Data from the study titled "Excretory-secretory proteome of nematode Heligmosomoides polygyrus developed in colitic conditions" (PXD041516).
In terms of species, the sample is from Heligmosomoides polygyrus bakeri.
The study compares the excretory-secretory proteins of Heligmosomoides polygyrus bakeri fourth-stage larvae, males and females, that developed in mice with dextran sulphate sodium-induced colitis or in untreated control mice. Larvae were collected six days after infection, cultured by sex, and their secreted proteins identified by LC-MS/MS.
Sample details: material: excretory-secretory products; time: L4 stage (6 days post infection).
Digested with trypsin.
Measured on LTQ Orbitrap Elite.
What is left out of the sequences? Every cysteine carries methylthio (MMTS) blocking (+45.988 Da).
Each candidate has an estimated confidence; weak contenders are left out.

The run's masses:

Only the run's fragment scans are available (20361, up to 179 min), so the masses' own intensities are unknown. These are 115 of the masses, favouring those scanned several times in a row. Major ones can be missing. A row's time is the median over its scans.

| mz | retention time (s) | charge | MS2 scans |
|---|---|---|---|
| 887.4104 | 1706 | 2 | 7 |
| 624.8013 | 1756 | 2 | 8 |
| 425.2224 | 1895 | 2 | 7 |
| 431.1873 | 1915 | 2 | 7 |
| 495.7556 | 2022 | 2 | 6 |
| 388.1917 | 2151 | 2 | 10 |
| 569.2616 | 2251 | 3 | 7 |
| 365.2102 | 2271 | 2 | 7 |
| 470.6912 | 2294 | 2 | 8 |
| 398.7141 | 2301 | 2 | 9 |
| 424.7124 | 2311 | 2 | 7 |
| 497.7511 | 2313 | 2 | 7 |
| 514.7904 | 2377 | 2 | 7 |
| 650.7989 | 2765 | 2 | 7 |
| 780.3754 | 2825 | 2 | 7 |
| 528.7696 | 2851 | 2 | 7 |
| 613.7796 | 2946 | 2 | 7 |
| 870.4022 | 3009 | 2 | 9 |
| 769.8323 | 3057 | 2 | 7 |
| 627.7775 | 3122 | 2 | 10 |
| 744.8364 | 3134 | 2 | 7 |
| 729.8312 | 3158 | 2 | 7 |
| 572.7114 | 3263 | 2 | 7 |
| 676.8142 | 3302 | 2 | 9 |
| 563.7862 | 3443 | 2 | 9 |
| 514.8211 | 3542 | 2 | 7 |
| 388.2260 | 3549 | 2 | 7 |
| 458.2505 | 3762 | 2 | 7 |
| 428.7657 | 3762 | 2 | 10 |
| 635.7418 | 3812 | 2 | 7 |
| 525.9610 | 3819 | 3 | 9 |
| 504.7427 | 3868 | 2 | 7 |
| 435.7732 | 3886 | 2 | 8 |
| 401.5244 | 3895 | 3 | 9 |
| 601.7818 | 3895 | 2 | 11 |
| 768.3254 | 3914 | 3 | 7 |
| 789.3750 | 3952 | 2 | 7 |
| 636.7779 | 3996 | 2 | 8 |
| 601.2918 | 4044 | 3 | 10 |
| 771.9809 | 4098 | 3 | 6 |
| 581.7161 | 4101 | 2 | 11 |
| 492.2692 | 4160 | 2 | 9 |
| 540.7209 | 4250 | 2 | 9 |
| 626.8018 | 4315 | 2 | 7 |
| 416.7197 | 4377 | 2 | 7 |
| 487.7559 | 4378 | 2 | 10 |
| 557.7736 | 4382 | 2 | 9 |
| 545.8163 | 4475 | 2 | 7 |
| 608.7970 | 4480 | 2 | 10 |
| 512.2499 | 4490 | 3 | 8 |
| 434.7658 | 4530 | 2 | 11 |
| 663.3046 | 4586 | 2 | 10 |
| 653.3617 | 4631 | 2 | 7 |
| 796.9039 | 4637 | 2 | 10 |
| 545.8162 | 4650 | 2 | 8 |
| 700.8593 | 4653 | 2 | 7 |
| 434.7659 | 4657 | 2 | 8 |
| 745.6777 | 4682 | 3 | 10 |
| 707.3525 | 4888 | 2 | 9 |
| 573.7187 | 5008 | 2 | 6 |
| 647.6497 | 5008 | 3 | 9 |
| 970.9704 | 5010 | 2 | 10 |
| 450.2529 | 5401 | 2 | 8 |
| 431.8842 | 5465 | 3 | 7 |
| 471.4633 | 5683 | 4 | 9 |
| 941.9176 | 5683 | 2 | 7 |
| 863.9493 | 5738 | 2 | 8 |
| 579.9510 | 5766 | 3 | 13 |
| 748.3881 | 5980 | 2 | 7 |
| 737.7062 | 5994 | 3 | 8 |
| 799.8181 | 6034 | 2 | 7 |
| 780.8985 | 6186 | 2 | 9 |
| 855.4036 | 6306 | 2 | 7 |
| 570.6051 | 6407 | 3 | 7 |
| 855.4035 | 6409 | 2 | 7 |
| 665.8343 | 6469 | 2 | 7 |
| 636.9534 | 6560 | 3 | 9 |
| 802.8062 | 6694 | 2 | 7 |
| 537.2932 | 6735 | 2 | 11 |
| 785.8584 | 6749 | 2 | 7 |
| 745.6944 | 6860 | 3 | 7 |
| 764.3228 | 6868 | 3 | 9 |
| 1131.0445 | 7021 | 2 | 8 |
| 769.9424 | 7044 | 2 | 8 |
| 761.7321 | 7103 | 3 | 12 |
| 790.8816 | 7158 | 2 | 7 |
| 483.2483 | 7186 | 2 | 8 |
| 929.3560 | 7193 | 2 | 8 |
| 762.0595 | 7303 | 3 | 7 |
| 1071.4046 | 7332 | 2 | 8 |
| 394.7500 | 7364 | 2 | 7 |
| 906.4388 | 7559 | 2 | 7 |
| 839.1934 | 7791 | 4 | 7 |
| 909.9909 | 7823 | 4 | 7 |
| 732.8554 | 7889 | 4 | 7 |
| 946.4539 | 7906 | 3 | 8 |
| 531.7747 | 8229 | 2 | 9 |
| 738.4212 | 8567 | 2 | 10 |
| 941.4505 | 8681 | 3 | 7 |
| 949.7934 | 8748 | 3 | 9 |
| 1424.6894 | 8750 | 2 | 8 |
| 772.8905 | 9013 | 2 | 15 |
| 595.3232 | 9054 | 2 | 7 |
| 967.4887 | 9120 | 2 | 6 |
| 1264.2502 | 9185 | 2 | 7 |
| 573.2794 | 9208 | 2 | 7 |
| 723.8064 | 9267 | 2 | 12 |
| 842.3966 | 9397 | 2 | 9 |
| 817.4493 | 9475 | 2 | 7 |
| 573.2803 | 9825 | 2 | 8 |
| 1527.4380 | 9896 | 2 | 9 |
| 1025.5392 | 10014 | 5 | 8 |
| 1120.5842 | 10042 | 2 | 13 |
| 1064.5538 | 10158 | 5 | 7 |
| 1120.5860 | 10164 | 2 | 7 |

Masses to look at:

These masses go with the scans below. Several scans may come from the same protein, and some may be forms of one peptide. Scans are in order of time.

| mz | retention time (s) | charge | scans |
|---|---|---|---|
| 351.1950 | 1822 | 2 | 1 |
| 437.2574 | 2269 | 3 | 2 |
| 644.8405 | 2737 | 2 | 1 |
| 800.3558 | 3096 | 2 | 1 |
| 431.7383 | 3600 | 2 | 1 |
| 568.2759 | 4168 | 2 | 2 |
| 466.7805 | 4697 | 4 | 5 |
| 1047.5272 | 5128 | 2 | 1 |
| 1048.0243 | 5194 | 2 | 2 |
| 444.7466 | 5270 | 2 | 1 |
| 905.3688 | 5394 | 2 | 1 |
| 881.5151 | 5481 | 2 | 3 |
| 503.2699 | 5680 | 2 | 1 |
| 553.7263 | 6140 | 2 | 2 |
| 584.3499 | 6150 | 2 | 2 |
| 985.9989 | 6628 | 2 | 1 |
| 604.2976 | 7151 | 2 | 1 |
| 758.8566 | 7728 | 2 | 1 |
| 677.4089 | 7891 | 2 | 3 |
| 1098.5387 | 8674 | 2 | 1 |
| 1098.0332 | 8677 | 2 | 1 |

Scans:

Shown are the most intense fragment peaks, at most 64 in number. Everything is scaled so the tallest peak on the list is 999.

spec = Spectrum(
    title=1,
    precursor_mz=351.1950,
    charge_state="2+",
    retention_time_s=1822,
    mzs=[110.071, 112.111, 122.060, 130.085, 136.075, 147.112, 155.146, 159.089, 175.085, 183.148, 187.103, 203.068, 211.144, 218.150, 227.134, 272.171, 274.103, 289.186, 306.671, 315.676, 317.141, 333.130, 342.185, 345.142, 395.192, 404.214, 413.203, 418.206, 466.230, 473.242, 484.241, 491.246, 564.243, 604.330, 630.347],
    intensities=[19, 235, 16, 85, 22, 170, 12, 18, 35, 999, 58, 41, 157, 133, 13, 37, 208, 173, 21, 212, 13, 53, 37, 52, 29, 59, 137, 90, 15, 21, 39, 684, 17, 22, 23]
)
Interpretation: (+26.02)-ALSDAAK (more likely than not)
Peak annotations: 147.112 -> y1+ | 218.150 -> y2+ | 289.186 -> y3+ | 404.214 -> y4+ | 491.246 -> y5+ | 604.330 -> y6+ | 211.144 -> b2+ | 413.203 -> b4+ | 484.241 -> b5+ | 130.085 -> y1-NH3+ | 395.192 -> b4-H2O+ | 466.230 -> b5-H2O+ | 183.148 -> a2+ | 203.068 -> internal SD | 274.103 -> internal SDA | 345.142 -> internal SDAA

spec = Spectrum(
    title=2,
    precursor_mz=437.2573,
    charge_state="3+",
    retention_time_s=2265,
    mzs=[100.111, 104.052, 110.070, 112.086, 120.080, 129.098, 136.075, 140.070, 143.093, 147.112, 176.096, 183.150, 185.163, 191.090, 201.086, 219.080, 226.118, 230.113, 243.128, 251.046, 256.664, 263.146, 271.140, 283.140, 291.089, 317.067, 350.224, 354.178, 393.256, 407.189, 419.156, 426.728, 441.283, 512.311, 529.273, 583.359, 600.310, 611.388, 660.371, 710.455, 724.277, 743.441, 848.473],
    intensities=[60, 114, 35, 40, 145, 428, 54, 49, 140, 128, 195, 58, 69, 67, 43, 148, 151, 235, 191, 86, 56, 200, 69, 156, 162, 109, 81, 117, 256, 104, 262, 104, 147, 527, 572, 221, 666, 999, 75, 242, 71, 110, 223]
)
Interpretation: KIQAAVVAGNKPN (almost certain)
Peak annotations: 230.113 -> y2+ | 529.273 -> y5+ | 600.310 -> y6+ | 441.283 -> b4+ | 256.664 -> b5++ | 611.388 -> b6+ | 710.455 -> b7+ | 426.728 -> y9-NH3++ | 271.140 -> internal QAA

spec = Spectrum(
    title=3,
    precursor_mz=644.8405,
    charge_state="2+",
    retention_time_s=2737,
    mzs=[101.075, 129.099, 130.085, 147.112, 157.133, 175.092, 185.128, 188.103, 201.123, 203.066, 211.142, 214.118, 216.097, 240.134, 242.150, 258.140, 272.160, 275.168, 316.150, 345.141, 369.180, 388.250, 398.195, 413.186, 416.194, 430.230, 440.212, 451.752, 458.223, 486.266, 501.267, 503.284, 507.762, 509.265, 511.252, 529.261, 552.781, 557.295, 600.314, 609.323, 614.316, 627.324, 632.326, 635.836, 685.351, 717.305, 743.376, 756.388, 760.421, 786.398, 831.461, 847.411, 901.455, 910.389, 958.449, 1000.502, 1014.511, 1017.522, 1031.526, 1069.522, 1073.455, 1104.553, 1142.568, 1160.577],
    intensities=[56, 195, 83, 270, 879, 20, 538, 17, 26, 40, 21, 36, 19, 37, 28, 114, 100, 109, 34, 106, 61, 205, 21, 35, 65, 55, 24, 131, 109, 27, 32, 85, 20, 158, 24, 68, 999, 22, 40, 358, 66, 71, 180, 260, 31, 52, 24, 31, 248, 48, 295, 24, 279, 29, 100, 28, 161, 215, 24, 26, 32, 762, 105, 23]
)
Interpretation: ALSDAAKEDLQK (almost certain)
Peak annotations: 147.112 -> y1+ | 275.168 -> y2+ | 388.250 -> y3+ | 503.284 -> y4+ | 632.326 -> y5+ | 760.421 -> y6+ | 831.461 -> y7+ | 451.752 -> y8++ | 1017.522 -> y9+ | 509.265 -> y9++ | 1104.553 -> y10+ | 552.781 -> y10++ | 609.323 -> y11++ | 185.128 -> b2+ | 272.160 -> b3+ | 458.223 -> b5+ | 529.261 -> b6+ | 786.398 -> b8+ | 1014.511 -> b10+ | 507.762 -> b10++ | 1142.568 -> b11+ | 130.085 -> y1-NH3+ | 258.140 -> y2-NH3+ | 614.316 -> y5-H2O+ | 1000.502 -> y9-NH3+ | 600.314 -> y11-H2O++ | 369.180 -> b4-H2O+ | 440.212 -> b5-H2O+ | 511.252 -> b6-H2O+ | 157.133 -> a2+ | 430.230 -> a5+ | 501.267 -> a6+ | 635.836 -> p-H2O++ | 201.123 -> internal LS | 203.066 -> internal SD | 242.150 -> internal LQ | 316.150 -> internal LSD | 345.141 -> internal SDAA

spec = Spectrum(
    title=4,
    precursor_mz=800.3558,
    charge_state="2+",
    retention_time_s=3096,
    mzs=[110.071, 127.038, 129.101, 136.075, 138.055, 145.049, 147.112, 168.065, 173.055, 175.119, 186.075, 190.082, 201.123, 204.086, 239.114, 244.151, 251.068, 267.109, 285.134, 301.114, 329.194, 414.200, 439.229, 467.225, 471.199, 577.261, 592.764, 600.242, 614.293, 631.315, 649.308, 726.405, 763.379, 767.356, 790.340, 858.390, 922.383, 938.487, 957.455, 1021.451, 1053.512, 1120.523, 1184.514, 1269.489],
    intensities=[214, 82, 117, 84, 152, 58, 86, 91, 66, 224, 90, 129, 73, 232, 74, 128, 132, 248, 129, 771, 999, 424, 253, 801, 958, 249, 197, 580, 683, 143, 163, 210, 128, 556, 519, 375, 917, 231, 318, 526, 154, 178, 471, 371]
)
Interpretation: DGQLYVGGHGM(+15.99)EYR at M+2 (highly likely)
Peak annotations: 175.119 -> y1+ | 467.225 -> y3+ | 922.383 -> y8+ | 1021.451 -> y9+ | 1184.514 -> y10+ | 592.764 -> y10++ | 649.308 -> y11++ | 173.055 -> b2+ | 301.114 -> b3+ | 414.200 -> b4+ | 577.261 -> b5+ | 858.390 -> y8-CH4SO+ | 957.455 -> y9-CH4SO+ | 1120.523 -> y10-CH4SO+ | 767.356 -> p-CH4SO++ | 110.071 -> Imm-H | 136.075 -> Imm-Y

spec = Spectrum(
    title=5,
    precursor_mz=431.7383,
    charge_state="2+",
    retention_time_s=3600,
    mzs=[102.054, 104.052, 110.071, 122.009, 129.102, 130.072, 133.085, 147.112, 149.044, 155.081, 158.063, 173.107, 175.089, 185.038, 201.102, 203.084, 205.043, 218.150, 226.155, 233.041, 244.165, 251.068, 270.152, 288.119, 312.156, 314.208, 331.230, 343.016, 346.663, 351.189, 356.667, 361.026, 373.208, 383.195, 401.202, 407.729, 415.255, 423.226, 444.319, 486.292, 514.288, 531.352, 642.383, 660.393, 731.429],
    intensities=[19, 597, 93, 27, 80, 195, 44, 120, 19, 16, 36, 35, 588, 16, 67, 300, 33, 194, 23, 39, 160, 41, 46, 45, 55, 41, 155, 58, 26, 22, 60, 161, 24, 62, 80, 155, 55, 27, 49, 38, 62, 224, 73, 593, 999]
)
Interpretation: MAESLLAK (almost certain)
Peak annotations: 147.112 -> y1+ | 218.150 -> y2+ | 331.230 -> y3+ | 444.319 -> y4+ | 531.352 -> y5+ | 660.393 -> y6+ | 731.429 -> y7+ | 203.084 -> b2+ | 129.102 -> y1-H2O+ | 314.208 -> y3-NH3+ | 642.383 -> y6-H2O+ | 175.089 -> a2+ | 423.226 -> p-NH3++ | 288.119 -> internal AES | 401.202 -> internal AESL | 102.054 -> Imm-E | 104.052 -> Imm-M

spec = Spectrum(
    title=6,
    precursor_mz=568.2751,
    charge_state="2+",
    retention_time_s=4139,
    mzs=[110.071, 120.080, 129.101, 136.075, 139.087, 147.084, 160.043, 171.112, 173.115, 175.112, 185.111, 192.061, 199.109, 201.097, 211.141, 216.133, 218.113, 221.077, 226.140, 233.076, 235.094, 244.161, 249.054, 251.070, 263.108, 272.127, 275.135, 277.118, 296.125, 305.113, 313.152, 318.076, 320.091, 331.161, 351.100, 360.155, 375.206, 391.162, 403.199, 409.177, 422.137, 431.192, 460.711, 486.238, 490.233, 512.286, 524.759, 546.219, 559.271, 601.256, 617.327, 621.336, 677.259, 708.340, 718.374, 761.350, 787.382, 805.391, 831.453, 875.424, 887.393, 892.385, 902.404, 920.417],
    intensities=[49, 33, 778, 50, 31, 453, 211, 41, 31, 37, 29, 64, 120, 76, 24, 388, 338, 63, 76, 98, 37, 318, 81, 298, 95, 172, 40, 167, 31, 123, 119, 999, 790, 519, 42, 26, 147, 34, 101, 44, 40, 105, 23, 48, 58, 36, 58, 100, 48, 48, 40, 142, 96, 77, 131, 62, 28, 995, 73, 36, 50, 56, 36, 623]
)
Interpretation: SKDPFADMPK (almost certain)
Peak annotations: 375.206 -> y3+ | 490.233 -> y4+ | 708.340 -> y6+ | 805.391 -> y7+ | 403.199 -> y7++ | 920.417 -> y8+ | 460.711 -> y8++ | 524.759 -> y9++ | 216.133 -> b2+ | 331.161 -> b3+ | 761.350 -> b7+ | 892.385 -> b8+ | 129.101 -> y1-H2O+ | 787.382 -> y7-H2O+ | 902.404 -> y8-H2O+ | 199.109 -> b2-NH3+ | 313.152 -> b3-H2O+ | 559.271 -> p-H2O++ | 360.155 -> internal DPF | 431.192 -> internal DPFA | 120.080 -> Imm-F

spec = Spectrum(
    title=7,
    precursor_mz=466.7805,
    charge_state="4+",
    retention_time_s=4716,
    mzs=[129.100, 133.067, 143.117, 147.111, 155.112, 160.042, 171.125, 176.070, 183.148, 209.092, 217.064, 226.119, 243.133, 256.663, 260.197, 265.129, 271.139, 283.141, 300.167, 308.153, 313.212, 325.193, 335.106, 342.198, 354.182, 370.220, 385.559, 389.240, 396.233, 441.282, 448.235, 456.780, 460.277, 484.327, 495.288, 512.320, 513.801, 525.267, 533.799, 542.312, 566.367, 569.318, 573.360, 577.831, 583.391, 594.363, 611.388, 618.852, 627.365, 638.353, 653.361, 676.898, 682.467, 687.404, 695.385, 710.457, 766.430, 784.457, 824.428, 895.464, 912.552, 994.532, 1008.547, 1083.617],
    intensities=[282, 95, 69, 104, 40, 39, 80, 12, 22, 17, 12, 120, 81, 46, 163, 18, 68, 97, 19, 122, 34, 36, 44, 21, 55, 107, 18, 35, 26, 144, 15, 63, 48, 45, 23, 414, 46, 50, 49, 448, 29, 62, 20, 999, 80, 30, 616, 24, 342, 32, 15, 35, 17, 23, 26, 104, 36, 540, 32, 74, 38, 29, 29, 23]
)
Compared with scan 2, this peptide measures about 554.34 Da heavier. The peaks in common include that scan's b4+, b5++, b6+ and b7+. Moved by the same mass: scan 2's y2+ to 784.457 (y7+ here), y5+ to 1083.617 (y10+ here).
Interpretation: KIQAAVVAGNKPNLAELK (almost certain)
Peak annotations: 147.111 -> y1+ | 260.197 -> y2+ | 389.240 -> y3+ | 460.277 -> y4+ | 573.360 -> y5+ | 687.404 -> y6+ | 784.457 -> y7+ | 912.552 -> y8+ | 456.780 -> y8++ | 513.801 -> y9++ | 1083.617 -> y10+ | 542.312 -> y10++ | 577.831 -> y11++ | 385.559 -> y11+++ | 627.365 -> y12++ | 676.898 -> y13++ | 441.282 -> b4+ | 512.320 -> b5+ | 256.663 -> b5++ | 611.388 -> b6+ | 710.457 -> b7+ | 533.799 -> y10-NH3++ | 569.318 -> y11-NH3++ | 618.852 -> y12-NH3++ | 495.288 -> b5-NH3+ | 594.363 -> b6-NH3+ | 484.327 -> a5+ | 583.391 -> a6+ | 243.133 -> internal EL | 271.139 -> internal QAA | 300.167 -> internal GNK | 525.267 -> internal PNLAE | 638.353 -> internal PNLAEL

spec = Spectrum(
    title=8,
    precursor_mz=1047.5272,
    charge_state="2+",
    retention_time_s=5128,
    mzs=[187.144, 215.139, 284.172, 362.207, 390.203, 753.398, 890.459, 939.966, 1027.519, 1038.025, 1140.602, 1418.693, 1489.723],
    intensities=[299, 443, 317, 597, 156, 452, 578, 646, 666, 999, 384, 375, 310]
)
Interpretation: TIFLEAYDIHHGNGQLHK at M+1 (highly likely)
Peak annotations: 284.172 -> y2+ | 753.398 -> y7+ | 890.459 -> y8+ | 1027.519 -> y9+ | 1140.602 -> y10+ | 1418.693 -> y12+ | 1489.723 -> y13+ | 939.966 -> y16++ | 215.139 -> b2+ | 362.207 -> b3+ | 187.144 -> a2+ | 1038.025 -> p-H2O++ | 390.203 -> internal FLE

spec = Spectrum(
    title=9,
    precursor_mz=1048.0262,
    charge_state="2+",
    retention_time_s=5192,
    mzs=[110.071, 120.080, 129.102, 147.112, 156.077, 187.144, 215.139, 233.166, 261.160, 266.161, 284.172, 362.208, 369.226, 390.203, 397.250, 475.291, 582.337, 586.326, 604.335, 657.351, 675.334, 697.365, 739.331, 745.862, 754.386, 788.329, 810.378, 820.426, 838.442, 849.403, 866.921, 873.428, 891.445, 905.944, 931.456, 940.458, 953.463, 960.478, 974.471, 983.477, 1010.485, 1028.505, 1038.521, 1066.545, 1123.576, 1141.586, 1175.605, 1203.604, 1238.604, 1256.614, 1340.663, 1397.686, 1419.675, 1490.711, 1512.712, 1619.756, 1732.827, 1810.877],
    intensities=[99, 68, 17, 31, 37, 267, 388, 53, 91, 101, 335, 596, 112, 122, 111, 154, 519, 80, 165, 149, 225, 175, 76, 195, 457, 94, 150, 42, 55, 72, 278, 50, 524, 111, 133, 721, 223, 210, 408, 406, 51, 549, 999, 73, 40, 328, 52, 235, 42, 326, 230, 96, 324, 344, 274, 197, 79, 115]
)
Interpretation: TIFLEAYDIHHGN(+0.98)GQLHK at M+1 (highly likely)
Peak annotations: 147.112 -> y1+ | 284.172 -> y2+ | 582.337 -> y5+ | 697.365 -> y6+ | 754.386 -> y7+ | 891.445 -> y8+ | 1028.505 -> y9+ | 1141.586 -> y10+ | 1256.614 -> y11+ | 1419.675 -> y12+ | 1490.711 -> y13+ | 745.862 -> y13++ | 1619.756 -> y14+ | 810.378 -> y14++ | 1732.827 -> y15+ | 866.921 -> y15++ | 940.458 -> y16++ | 215.139 -> b2+ | 362.208 -> b3+ | 475.291 -> b4+ | 604.335 -> b5+ | 838.442 -> b7+ | 953.463 -> b8+ | 1066.545 -> b9+ | 1203.604 -> b10+ | 1340.663 -> b11+ | 1397.686 -> b12+ | 1512.712 -> b13+ | 849.403 -> b15++ | 1810.877 -> b16+ | 905.944 -> b16++ | 974.471 -> b17++ | 129.102 -> y1-H2O+ | 266.161 -> y2-H2O+ | 1238.604 -> y11-H2O+ | 931.456 -> y16-H2O++ | 586.326 -> b5-H2O+ | 820.426 -> b7-H2O+ | 187.144 -> a2+ | 1175.605 -> a10+ | 1038.521 -> p-H2O++ | 233.166 -> internal IF-CO | 261.160 -> internal IF | 390.203 -> internal FLE | 110.071 -> Imm-H | 120.080 -> Imm-F

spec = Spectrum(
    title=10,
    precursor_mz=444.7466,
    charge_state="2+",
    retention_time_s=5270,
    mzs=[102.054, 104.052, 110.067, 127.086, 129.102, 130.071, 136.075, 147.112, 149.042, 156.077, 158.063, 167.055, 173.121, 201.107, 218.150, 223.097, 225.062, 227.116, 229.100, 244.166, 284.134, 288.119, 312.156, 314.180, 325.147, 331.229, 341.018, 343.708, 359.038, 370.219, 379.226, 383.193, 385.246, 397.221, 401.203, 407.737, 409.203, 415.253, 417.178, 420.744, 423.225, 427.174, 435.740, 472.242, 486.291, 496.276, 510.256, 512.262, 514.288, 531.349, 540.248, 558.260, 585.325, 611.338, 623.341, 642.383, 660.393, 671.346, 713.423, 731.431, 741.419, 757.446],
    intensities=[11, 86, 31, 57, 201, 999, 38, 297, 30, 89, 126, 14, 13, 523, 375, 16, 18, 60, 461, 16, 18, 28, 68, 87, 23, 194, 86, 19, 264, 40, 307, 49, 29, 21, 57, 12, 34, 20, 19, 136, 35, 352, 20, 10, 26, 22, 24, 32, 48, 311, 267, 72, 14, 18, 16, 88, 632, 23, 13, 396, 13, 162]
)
Against scan 5, this peptide measures about 26.02 Da heavier. The peaks in common include scan 5's y1+, y2+, y3+, y5+, y6+ and y7+. Shifted by that mass: scan 5's b2+ to 229.100.
Interpretation: (+26.02)-MAESLLAK (highly likely)
Peak annotations: 147.112 -> y1+ | 218.150 -> y2+ | 331.229 -> y3+ | 531.349 -> y5+ | 660.393 -> y6+ | 731.431 -> y7+ | 158.063 -> b1+ | 229.100 -> b2+ | 558.260 -> b5+ | 671.346 -> b6+ | 129.102 -> y1-H2O+ | 642.383 -> y6-H2O+ | 713.423 -> y7-H2O+ | 540.248 -> b5-H2O+ | 130.071 -> a1+ | 201.107 -> a2+ | 435.740 -> p-H2O++ | 288.119 -> internal AES | 385.246 -> internal SLLA | 401.203 -> internal AESL | 102.054 -> Imm-E | 104.052 -> Imm-M

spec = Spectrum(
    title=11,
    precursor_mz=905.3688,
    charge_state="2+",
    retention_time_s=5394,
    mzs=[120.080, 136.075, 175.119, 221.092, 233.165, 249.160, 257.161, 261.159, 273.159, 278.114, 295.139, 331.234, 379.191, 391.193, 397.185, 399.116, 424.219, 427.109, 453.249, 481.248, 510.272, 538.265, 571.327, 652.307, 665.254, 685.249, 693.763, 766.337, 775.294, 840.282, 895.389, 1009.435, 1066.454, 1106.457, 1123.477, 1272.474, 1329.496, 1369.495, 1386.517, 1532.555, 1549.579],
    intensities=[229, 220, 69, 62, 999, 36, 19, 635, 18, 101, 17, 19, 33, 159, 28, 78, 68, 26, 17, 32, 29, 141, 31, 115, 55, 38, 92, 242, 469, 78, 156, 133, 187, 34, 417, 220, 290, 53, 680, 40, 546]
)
Interpretation: FIYGGCGGNENNFESR (almost certain)
Peak annotations: 175.119 -> y1+ | 391.193 -> y3+ | 652.307 -> y5+ | 895.389 -> y7+ | 1009.435 -> y8+ | 1066.454 -> y9+ | 1123.477 -> y10+ | 1329.496 -> y12+ | 665.254 -> y12++ | 1386.517 -> y13+ | 693.763 -> y13++ | 1549.579 -> y14+ | 775.294 -> y14++ | 261.159 -> b2+ | 424.219 -> b3+ | 481.248 -> b4+ | 538.265 -> b5+ | 1272.474 -> b12+ | 1106.457 -> y10-NH3+ | 1369.495 -> y13-NH3+ | 685.249 -> y13-NH3++ | 1532.555 -> y14-NH3+ | 233.165 -> a2+ | 453.249 -> a4+ | 510.272 -> a5+ | 221.092 -> internal YG | 278.114 -> internal YGG | 427.109 -> internal YGGC | 120.080 -> Imm-F | 136.075 -> Imm-Y

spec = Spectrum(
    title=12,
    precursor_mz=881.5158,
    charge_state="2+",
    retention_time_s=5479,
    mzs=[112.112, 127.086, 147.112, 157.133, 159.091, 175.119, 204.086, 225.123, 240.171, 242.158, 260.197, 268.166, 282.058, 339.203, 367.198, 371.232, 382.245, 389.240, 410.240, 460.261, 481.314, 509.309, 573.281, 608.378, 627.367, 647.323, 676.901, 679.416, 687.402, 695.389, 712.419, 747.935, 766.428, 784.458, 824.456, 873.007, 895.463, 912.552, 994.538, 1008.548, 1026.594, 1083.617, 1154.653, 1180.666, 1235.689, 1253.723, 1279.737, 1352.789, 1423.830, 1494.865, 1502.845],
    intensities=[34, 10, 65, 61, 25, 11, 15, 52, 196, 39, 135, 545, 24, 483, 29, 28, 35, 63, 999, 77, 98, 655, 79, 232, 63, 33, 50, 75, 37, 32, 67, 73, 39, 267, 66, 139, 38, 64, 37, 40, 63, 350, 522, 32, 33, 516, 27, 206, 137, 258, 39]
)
Against scan 7, the neutral mass is about 102.08 Da lighter. Shared peaks include scan 7's y2+, y3+, y6+, y7+, y8+, y10+, y12++ and y13++. Shifted by that mass: that scan's b4+ to 339.203 (b3+ here), b5+ to 410.240 (b4+ here), b6+ to 509.309 (b5+ here), b7+ to 608.378 (b6+ here).
Interpretation: (+26.02)-IQAAVVAGNKPNLAELK (highly likely)
Peak annotations: 147.112 -> y1+ | 260.197 -> y2+ | 389.240 -> y3+ | 687.402 -> y6+ | 784.458 -> y7+ | 912.552 -> y8+ | 1026.594 -> y9+ | 1083.617 -> y10+ | 1154.653 -> y11+ | 1253.723 -> y12+ | 627.367 -> y12++ | 1352.789 -> y13+ | 676.901 -> y13++ | 1423.830 -> y14+ | 712.419 -> y14++ | 1494.865 -> y15+ | 747.935 -> y15++ | 268.166 -> b2+ | 339.203 -> b3+ | 410.240 -> b4+ | 509.309 -> b5+ | 608.378 -> b6+ | 679.416 -> b7+ | 1502.845 -> b15+ | 371.232 -> y3-H2O+ | 112.112 -> a1+ | 240.171 -> a2+ | 382.245 -> a4+ | 481.314 -> a5+ | 873.007 -> p-NH3++

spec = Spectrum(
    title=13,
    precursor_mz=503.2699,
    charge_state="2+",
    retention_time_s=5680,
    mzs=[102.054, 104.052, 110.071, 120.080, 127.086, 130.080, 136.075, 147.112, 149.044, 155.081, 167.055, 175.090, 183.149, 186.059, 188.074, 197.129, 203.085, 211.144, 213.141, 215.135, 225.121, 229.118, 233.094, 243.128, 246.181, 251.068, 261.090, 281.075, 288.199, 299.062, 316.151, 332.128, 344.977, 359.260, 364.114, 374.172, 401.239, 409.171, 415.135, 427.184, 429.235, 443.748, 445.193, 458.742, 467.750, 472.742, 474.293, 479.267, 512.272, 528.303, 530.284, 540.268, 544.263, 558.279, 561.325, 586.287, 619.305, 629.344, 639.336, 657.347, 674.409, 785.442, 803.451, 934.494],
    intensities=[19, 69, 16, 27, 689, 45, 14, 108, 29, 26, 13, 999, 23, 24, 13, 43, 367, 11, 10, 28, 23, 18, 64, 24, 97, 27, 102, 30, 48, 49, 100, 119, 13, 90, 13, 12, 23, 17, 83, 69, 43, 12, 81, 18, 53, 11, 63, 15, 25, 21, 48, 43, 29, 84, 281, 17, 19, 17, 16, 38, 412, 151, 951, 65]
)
Interpretation: AMELSDLVK (almost certain)
Peak annotations: 147.112 -> y1+ | 246.181 -> y2+ | 474.293 -> y4+ | 561.325 -> y5+ | 674.409 -> y6+ | 803.451 -> y7+ | 934.494 -> y8+ | 467.750 -> y8++ | 203.085 -> b2+ | 332.128 -> b3+ | 785.442 -> y7-H2O+ | 458.742 -> y8-H2O++ | 175.090 -> a2+ | 229.118 -> internal DL | 233.094 -> internal ME-CO | 261.090 -> internal ME | 316.151 -> internal LSD | 374.172 -> internal MEL | 429.235 -> internal LSDL | 445.193 -> internal ELSD | 102.054 -> Imm-E | 104.052 -> Imm-M

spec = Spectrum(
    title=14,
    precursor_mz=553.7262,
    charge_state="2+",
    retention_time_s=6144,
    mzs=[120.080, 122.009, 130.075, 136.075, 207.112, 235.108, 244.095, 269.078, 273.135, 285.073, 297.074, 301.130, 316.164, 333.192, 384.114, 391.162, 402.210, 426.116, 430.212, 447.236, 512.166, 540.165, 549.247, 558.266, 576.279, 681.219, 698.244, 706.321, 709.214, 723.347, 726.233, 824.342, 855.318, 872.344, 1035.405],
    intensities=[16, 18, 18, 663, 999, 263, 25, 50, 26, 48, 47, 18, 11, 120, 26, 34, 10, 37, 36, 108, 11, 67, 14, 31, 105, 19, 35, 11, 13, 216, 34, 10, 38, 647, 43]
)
Interpretation: unassigned

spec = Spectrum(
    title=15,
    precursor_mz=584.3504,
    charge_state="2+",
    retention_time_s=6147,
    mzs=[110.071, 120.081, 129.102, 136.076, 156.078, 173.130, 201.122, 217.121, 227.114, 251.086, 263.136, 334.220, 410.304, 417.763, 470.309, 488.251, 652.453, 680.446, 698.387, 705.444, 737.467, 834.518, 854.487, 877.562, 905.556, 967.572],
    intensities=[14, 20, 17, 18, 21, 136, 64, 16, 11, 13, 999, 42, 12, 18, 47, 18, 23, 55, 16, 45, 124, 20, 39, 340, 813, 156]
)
Interpretation: TVIRPIGPAPF (almost certain)
Peak annotations: 263.136 -> y2+ | 488.251 -> y5+ | 698.387 -> y7+ | 854.487 -> y8+ | 967.572 -> y9+ | 201.122 -> b2+ | 470.309 -> b4+ | 680.446 -> b6+ | 737.467 -> b7+ | 834.518 -> b8+ | 417.763 -> b8++ | 905.556 -> b9+ | 173.130 -> a2+ | 652.453 -> a6+ | 877.562 -> a9+ | 120.081 -> Imm-F

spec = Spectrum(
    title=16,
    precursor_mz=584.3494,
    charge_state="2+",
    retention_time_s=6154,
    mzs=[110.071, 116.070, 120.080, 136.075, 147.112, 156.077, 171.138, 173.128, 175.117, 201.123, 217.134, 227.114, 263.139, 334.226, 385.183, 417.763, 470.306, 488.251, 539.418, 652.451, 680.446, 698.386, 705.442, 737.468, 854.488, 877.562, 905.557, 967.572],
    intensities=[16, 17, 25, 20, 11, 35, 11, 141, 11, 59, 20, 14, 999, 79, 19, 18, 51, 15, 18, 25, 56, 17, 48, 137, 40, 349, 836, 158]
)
The same precursor as scan 15 and at about the same time. Shared peaks include that scan's b7+, b8++, b9+, y2+, y5+, y7+, y8+ and y9+.
Interpretation: TVIRPIGPAPF (almost certain)
Peak annotations: 263.139 -> y2+ | 488.251 -> y5+ | 698.386 -> y7+ | 854.488 -> y8+ | 967.572 -> y9+ | 201.123 -> b2+ | 470.306 -> b4+ | 680.446 -> b6+ | 737.468 -> b7+ | 417.763 -> b8++ | 905.557 -> b9+ | 173.128 -> a2+ | 652.451 -> a6+ | 877.562 -> a9+ | 120.080 -> Imm-F

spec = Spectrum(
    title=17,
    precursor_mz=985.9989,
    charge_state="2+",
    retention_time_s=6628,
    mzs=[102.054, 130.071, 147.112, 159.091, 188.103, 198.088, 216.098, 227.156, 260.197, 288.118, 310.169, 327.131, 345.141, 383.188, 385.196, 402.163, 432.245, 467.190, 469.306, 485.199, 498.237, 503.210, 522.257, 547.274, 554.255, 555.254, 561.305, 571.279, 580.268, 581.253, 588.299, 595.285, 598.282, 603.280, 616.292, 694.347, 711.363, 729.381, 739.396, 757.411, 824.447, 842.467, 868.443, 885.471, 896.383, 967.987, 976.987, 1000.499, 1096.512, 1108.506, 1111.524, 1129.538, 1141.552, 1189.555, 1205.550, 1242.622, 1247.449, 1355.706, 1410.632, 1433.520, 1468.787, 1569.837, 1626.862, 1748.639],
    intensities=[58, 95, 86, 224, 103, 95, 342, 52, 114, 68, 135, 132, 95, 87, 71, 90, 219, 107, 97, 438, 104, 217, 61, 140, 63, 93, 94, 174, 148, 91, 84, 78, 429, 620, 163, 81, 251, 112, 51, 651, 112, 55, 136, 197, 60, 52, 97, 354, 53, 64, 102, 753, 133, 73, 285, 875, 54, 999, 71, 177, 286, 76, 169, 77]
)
Interpretation: NTEGTILLEDQPLDGDLK (almost certain)
Peak annotations: 147.112 -> y1+ | 260.197 -> y2+ | 432.245 -> y4+ | 547.274 -> y5+ | 757.411 -> y7+ | 885.471 -> y8+ | 1000.499 -> y9+ | 1129.538 -> y10+ | 1242.622 -> y11+ | 1355.706 -> y12+ | 1468.787 -> y13+ | 1569.837 -> y14+ | 1626.862 -> y15+ | 216.098 -> b2+ | 345.141 -> b3+ | 402.163 -> b4+ | 503.210 -> b5+ | 616.292 -> b6+ | 729.381 -> b7+ | 842.467 -> b8+ | 739.396 -> y7-H2O+ | 868.443 -> y8-NH3+ | 1111.524 -> y10-H2O+ | 198.088 -> b2-H2O+ | 327.131 -> b3-H2O+ | 485.199 -> b5-H2O+ | 598.282 -> b6-H2O+ | 711.363 -> b7-H2O+ | 824.447 -> b8-H2O+ | 188.103 -> a2+ | 588.299 -> a6+ | 976.987 -> p-H2O++ | 288.118 -> internal TEG | 469.306 -> internal ILLE | 102.054 -> Imm-E

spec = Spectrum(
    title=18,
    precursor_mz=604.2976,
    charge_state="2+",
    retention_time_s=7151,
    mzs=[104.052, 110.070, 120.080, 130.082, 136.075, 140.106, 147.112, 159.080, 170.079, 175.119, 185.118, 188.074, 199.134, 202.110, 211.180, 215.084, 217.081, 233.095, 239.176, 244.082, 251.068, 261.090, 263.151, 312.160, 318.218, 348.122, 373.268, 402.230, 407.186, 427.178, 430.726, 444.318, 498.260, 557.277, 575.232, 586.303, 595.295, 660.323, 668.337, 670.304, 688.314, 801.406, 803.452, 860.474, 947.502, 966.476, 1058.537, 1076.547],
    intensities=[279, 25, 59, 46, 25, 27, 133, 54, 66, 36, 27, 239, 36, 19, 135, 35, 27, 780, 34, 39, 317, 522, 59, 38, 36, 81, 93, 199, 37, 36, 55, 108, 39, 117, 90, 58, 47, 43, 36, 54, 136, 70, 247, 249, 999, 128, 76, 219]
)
Interpretation: MESGPCLALIK (almost certain)
Peak annotations: 147.112 -> y1+ | 444.318 -> y4+ | 803.452 -> y7+ | 402.230 -> y7++ | 860.474 -> y8+ | 947.502 -> y9+ | 1076.547 -> y10+ | 261.090 -> b2+ | 348.122 -> b3+ | 1058.537 -> y10-H2O+ | 233.095 -> a2+ | 595.295 -> p-H2O++ | 217.081 -> internal ES | 104.052 -> Imm-M

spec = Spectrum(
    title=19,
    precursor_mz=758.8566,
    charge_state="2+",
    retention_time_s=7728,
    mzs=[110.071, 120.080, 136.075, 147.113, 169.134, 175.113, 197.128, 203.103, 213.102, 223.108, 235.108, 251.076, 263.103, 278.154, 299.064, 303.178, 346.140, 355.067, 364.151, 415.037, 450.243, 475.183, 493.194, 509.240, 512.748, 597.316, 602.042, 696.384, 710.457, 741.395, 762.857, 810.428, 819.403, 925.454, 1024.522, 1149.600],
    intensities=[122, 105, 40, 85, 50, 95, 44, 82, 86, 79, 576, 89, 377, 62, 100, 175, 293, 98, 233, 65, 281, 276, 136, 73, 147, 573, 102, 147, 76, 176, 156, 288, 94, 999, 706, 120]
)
Interpretation: DFTEVDNVFFAGR (almost certain)
Peak annotations: 303.178 -> y3+ | 450.243 -> y4+ | 597.316 -> y5+ | 696.384 -> y6+ | 810.428 -> y7+ | 925.454 -> y8+ | 1024.522 -> y9+ | 263.103 -> b2+ | 364.151 -> b3+ | 493.194 -> b4+ | 346.140 -> b3-H2O+ | 475.183 -> b4-H2O+ | 235.108 -> a2+ | 120.080 -> Imm-F

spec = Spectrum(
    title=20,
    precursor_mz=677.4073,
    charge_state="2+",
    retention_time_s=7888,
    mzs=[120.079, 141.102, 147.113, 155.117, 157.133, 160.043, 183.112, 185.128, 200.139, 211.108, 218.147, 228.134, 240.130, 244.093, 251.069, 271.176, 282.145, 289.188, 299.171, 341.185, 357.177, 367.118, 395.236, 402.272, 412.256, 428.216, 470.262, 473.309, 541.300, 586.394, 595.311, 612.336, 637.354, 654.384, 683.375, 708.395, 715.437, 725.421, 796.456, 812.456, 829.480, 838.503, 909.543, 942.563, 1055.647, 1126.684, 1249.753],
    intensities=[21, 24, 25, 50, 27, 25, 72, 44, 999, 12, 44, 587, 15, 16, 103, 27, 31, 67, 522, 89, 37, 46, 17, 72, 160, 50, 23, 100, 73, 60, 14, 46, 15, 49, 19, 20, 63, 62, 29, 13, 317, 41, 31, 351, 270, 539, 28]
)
Interpretation: NIALINEIALAAK (almost certain)
Peak annotations: 147.113 -> y1+ | 218.147 -> y2+ | 289.188 -> y3+ | 402.272 -> y4+ | 473.309 -> y5+ | 586.394 -> y6+ | 715.437 -> y7+ | 829.480 -> y8+ | 942.563 -> y9+ | 1055.647 -> y10+ | 1126.684 -> y11+ | 228.134 -> b2+ | 299.171 -> b3+ | 412.256 -> b4+ | 812.456 -> y8-NH3+ | 211.108 -> b2-NH3+ | 282.145 -> b3-NH3+ | 200.139 -> a2+ | 271.176 -> a3+ | 157.133 -> internal IA-CO | 185.128 -> internal IA | 244.093 -> internal NE | 357.177 -> internal INE | 428.216 -> internal NEIA | 470.262 -> internal LINE

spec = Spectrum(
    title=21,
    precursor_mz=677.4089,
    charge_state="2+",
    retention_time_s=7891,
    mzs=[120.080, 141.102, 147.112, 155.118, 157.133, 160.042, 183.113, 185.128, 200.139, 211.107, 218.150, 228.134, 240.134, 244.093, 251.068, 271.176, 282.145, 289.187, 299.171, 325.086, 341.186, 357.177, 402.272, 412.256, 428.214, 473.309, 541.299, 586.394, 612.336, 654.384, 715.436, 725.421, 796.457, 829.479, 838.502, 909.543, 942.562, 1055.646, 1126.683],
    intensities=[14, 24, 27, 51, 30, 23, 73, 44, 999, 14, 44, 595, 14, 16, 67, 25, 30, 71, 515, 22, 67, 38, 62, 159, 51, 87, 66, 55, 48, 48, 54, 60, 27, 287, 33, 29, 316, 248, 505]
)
Same precursor as scan 20 and at about the same time. Shared peaks include that scan's y4+, y5+, y6+, y7+, y8+, y9+, y10+ and y11+.
Interpretation: NIALINEIALAAK (almost certain)
Peak annotations: 147.112 -> y1+ | 218.150 -> y2+ | 289.187 -> y3+ | 402.272 -> y4+ | 473.309 -> y5+ | 586.394 -> y6+ | 715.436 -> y7+ | 829.479 -> y8+ | 942.562 -> y9+ | 1055.646 -> y10+ | 1126.683 -> y11+ | 228.134 -> b2+ | 299.171 -> b3+ | 412.256 -> b4+ | 211.107 -> b2-NH3+ | 282.145 -> b3-NH3+ | 200.139 -> a2+ | 271.176 -> a3+ | 157.133 -> internal IA-CO | 185.128 -> internal IA | 244.093 -> internal NE | 357.177 -> internal INE | 428.214 -> internal NEIA

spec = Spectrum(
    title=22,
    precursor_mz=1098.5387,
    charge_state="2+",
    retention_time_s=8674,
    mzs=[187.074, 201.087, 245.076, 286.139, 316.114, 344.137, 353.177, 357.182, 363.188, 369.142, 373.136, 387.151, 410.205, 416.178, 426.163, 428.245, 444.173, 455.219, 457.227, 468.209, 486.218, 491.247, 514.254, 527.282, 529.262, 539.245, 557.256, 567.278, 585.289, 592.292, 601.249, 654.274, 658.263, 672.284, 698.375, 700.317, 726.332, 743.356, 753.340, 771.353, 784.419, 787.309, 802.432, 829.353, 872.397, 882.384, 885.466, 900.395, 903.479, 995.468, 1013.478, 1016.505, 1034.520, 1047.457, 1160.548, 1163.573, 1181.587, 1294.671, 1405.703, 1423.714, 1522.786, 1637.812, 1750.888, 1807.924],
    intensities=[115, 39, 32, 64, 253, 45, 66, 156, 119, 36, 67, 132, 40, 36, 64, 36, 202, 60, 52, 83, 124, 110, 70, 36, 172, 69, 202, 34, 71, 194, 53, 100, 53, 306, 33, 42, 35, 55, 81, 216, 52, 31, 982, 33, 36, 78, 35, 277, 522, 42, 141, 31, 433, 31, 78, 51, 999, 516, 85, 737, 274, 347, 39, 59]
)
Interpretation: ADEAGLDVEIFMTPLTQSEK at M+2 (almost certain)
Peak annotations: 363.188 -> y3+ | 491.247 -> y4+ | 592.292 -> y5+ | 802.432 -> y7+ | 903.479 -> y8+ | 1034.520 -> y9+ | 1181.587 -> y10+ | 1294.671 -> y11+ | 1423.714 -> y12+ | 1522.786 -> y13+ | 1637.812 -> y14+ | 1750.888 -> y15+ | 1807.924 -> y16+ | 187.074 -> b2+ | 316.114 -> b3+ | 387.151 -> b4+ | 444.173 -> b5+ | 557.256 -> b6+ | 672.284 -> b7+ | 771.353 -> b8+ | 900.395 -> b9+ | 1013.478 -> b10+ | 1160.548 -> b11+ | 784.419 -> y7-H2O+ | 885.466 -> y8-H2O+ | 1016.505 -> y9-H2O+ | 1163.573 -> y10-H2O+ | 1405.703 -> y12-H2O+ | 369.142 -> b4-H2O+ | 426.163 -> b5-H2O+ | 539.245 -> b6-H2O+ | 654.274 -> b7-H2O+ | 753.340 -> b8-H2O+ | 882.384 -> b9-H2O+ | 995.468 -> b10-H2O+ | 416.178 -> a5+ | 529.262 -> a6+ | 743.356 -> a8+ | 872.397 -> a9+ | 201.087 -> internal EA | 245.076 -> internal DE | 286.139 -> internal GLD | 373.136 -> internal DEAG | 457.227 -> internal LDVE | 527.282 -> internal PLTQS

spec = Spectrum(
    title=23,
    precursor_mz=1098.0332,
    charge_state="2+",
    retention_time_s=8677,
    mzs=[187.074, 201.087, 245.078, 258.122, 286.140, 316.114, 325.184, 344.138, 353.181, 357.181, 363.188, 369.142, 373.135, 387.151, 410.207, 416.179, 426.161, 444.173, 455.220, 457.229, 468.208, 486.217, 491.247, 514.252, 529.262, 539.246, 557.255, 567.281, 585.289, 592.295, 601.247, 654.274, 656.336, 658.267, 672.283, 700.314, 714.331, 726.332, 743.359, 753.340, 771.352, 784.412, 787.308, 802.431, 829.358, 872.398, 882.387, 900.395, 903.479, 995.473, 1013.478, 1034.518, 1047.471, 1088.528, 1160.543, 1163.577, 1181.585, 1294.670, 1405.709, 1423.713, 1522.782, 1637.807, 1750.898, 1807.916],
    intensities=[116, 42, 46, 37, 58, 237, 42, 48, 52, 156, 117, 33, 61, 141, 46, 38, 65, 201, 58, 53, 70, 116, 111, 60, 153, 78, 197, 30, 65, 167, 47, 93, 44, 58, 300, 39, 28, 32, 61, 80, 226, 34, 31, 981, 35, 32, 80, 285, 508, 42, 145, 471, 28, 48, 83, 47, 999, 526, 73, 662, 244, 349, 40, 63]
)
Interpretation: ADEAGLDVEIFMTPLTQSEK at M+1 (almost certain)
Peak annotations: 363.188 -> y3+ | 491.247 -> y4+ | 592.295 -> y5+ | 802.431 -> y7+ | 903.479 -> y8+ | 1034.518 -> y9+ | 1181.585 -> y10+ | 1294.670 -> y11+ | 1423.713 -> y12+ | 1522.782 -> y13+ | 1637.807 -> y14+ | 1750.898 -> y15+ | 1807.916 -> y16+ | 316.114 -> b3+ | 387.151 -> b4+ | 444.173 -> b5+ | 557.255 -> b6+ | 672.283 -> b7+ | 771.352 -> b8+ | 900.395 -> b9+ | 1013.478 -> b10+ | 1160.543 -> b11+ | 784.412 -> y7-H2O+ | 1163.577 -> y10-H2O+ | 1405.709 -> y12-H2O+ | 369.142 -> b4-H2O+ | 426.161 -> b5-H2O+ | 539.246 -> b6-H2O+ | 654.274 -> b7-H2O+ | 753.340 -> b8-H2O+ | 882.387 -> b9-H2O+ | 995.473 -> b10-H2O+ | 416.179 -> a5+ | 529.262 -> a6+ | 743.359 -> a8+ | 872.398 -> a9+ | 1088.528 -> p-H2O++ | 201.087 -> internal EA | 245.078 -> internal DE | 286.140 -> internal GLD | 373.135 -> internal DEAG | 457.229 -> internal LDVE

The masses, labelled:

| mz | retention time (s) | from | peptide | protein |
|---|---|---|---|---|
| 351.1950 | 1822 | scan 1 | (+26.02)-ALSDAAK (uncertain) | Fatty-acid and retinol-binding protein 1 (A0A183GLK6), if the peptide is right |
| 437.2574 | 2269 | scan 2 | KIQAAVVAGNKPN | Fatty-acid and retinol-binding protein 1 (A0A183GLK6) |
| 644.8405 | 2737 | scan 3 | ALSDAAKEDLQK | Fatty-acid and retinol-binding protein 1 (A0A183GLK6) |
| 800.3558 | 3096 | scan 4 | DGQLYVGGHGM(+15.99)EYR at M+2 | apy-4 |
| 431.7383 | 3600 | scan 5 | MAESLLAK | Fatty-acid and retinol-binding protein 1 (A0A183GLK6) |
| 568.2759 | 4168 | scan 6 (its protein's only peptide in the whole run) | SKDPFADMPK | eEF-1B gamma (A0A183GLK4) (rests on one peptide) |
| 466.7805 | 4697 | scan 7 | KIQAAVVAGNKPNLAELK | Fatty-acid and retinol-binding protein 1 (A0A183GLK6) |
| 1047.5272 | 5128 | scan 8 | TIFLEAYDIHHGNGQLHK at M+1 | Spherulation-specific family 4 (A0A183GIP3) |
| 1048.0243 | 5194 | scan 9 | TIFLEAYDIHHGN(+0.98)GQLHK at M+1 | Spherulation-specific family 4 (A0A183GIP3) |
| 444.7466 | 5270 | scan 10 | (+26.02)-MAESLLAK | Fatty-acid and retinol-binding protein 1 (A0A183GLK6) |
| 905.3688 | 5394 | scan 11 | FIYGGCGGNENNFESR | Tissue factor pathway inhibitor (A0A183GJ10) |
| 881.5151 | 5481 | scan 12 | (+26.02)-IQAAVVAGNKPNLAELK | Fatty-acid and retinol-binding protein 1 (A0A183GLK6) |
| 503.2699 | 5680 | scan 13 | AMELSDLVK | apy-4 |
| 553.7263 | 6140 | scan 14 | unknown | - |
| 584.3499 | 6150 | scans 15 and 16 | TVIRPIGPAPF | Spherulation-specific family 4 (A0A183GIP3) |
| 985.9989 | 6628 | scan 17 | NTEGTILLEDQPLDGDLK | apy-4 |
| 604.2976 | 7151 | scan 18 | MESGPCLALIK | Tissue factor pathway inhibitor (A0A183GJ10) |
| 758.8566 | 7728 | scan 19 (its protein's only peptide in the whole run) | DFTEVDNVFFAGR | DUF5104 domain-containing protein (A0A183GPI6) (rests on one peptide) |
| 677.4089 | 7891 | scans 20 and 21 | NIALINEIALAAK | Spherulation-specific family 4 (A0A183GIP3) |
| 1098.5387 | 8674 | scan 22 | ADEAGLDVEIFMTPLTQSEK at M+2 | Spherulation-specific family 4 (A0A183GIP3) |
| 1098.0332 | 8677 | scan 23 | ADEAGLDVEIFMTPLTQSEK at M+1 | Spherulation-specific family 4 (A0A183GIP3) |

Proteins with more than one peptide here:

- Scans 2, 3, 5, 7, 10 and 12: 5 peptides of Fatty-acid and retinol-binding protein 1 (HPBE_LOCUS23575, A0A183GLK6). These scans cover residues 115-132, 144-155 and 172-179 of its 180 residues. Scan 1 may belong here too.
- Scans 4, 13 and 17: 3 peptides of Apyrase-4 (apy-4, G4WZY0). These scans cover residues 96-104, 153-166 and 311-328 of its 335 residues.
- Scans 8, 9, 15, 16, 20, 21, 22 and 23: 4 peptides of Spherulation-specific family 4 (HPBE_LOCUS22514, A0A183GIP3). These scans cover residues 53-70, 79-98, 138-150 and 195-205 of its 222 residues.
- Scans 11 and 18: 2 peptides of Tissue factor pathway inhibitor (A0A183GJ10). These scans cover residues 33-43 and 137-152 of its 168 residues.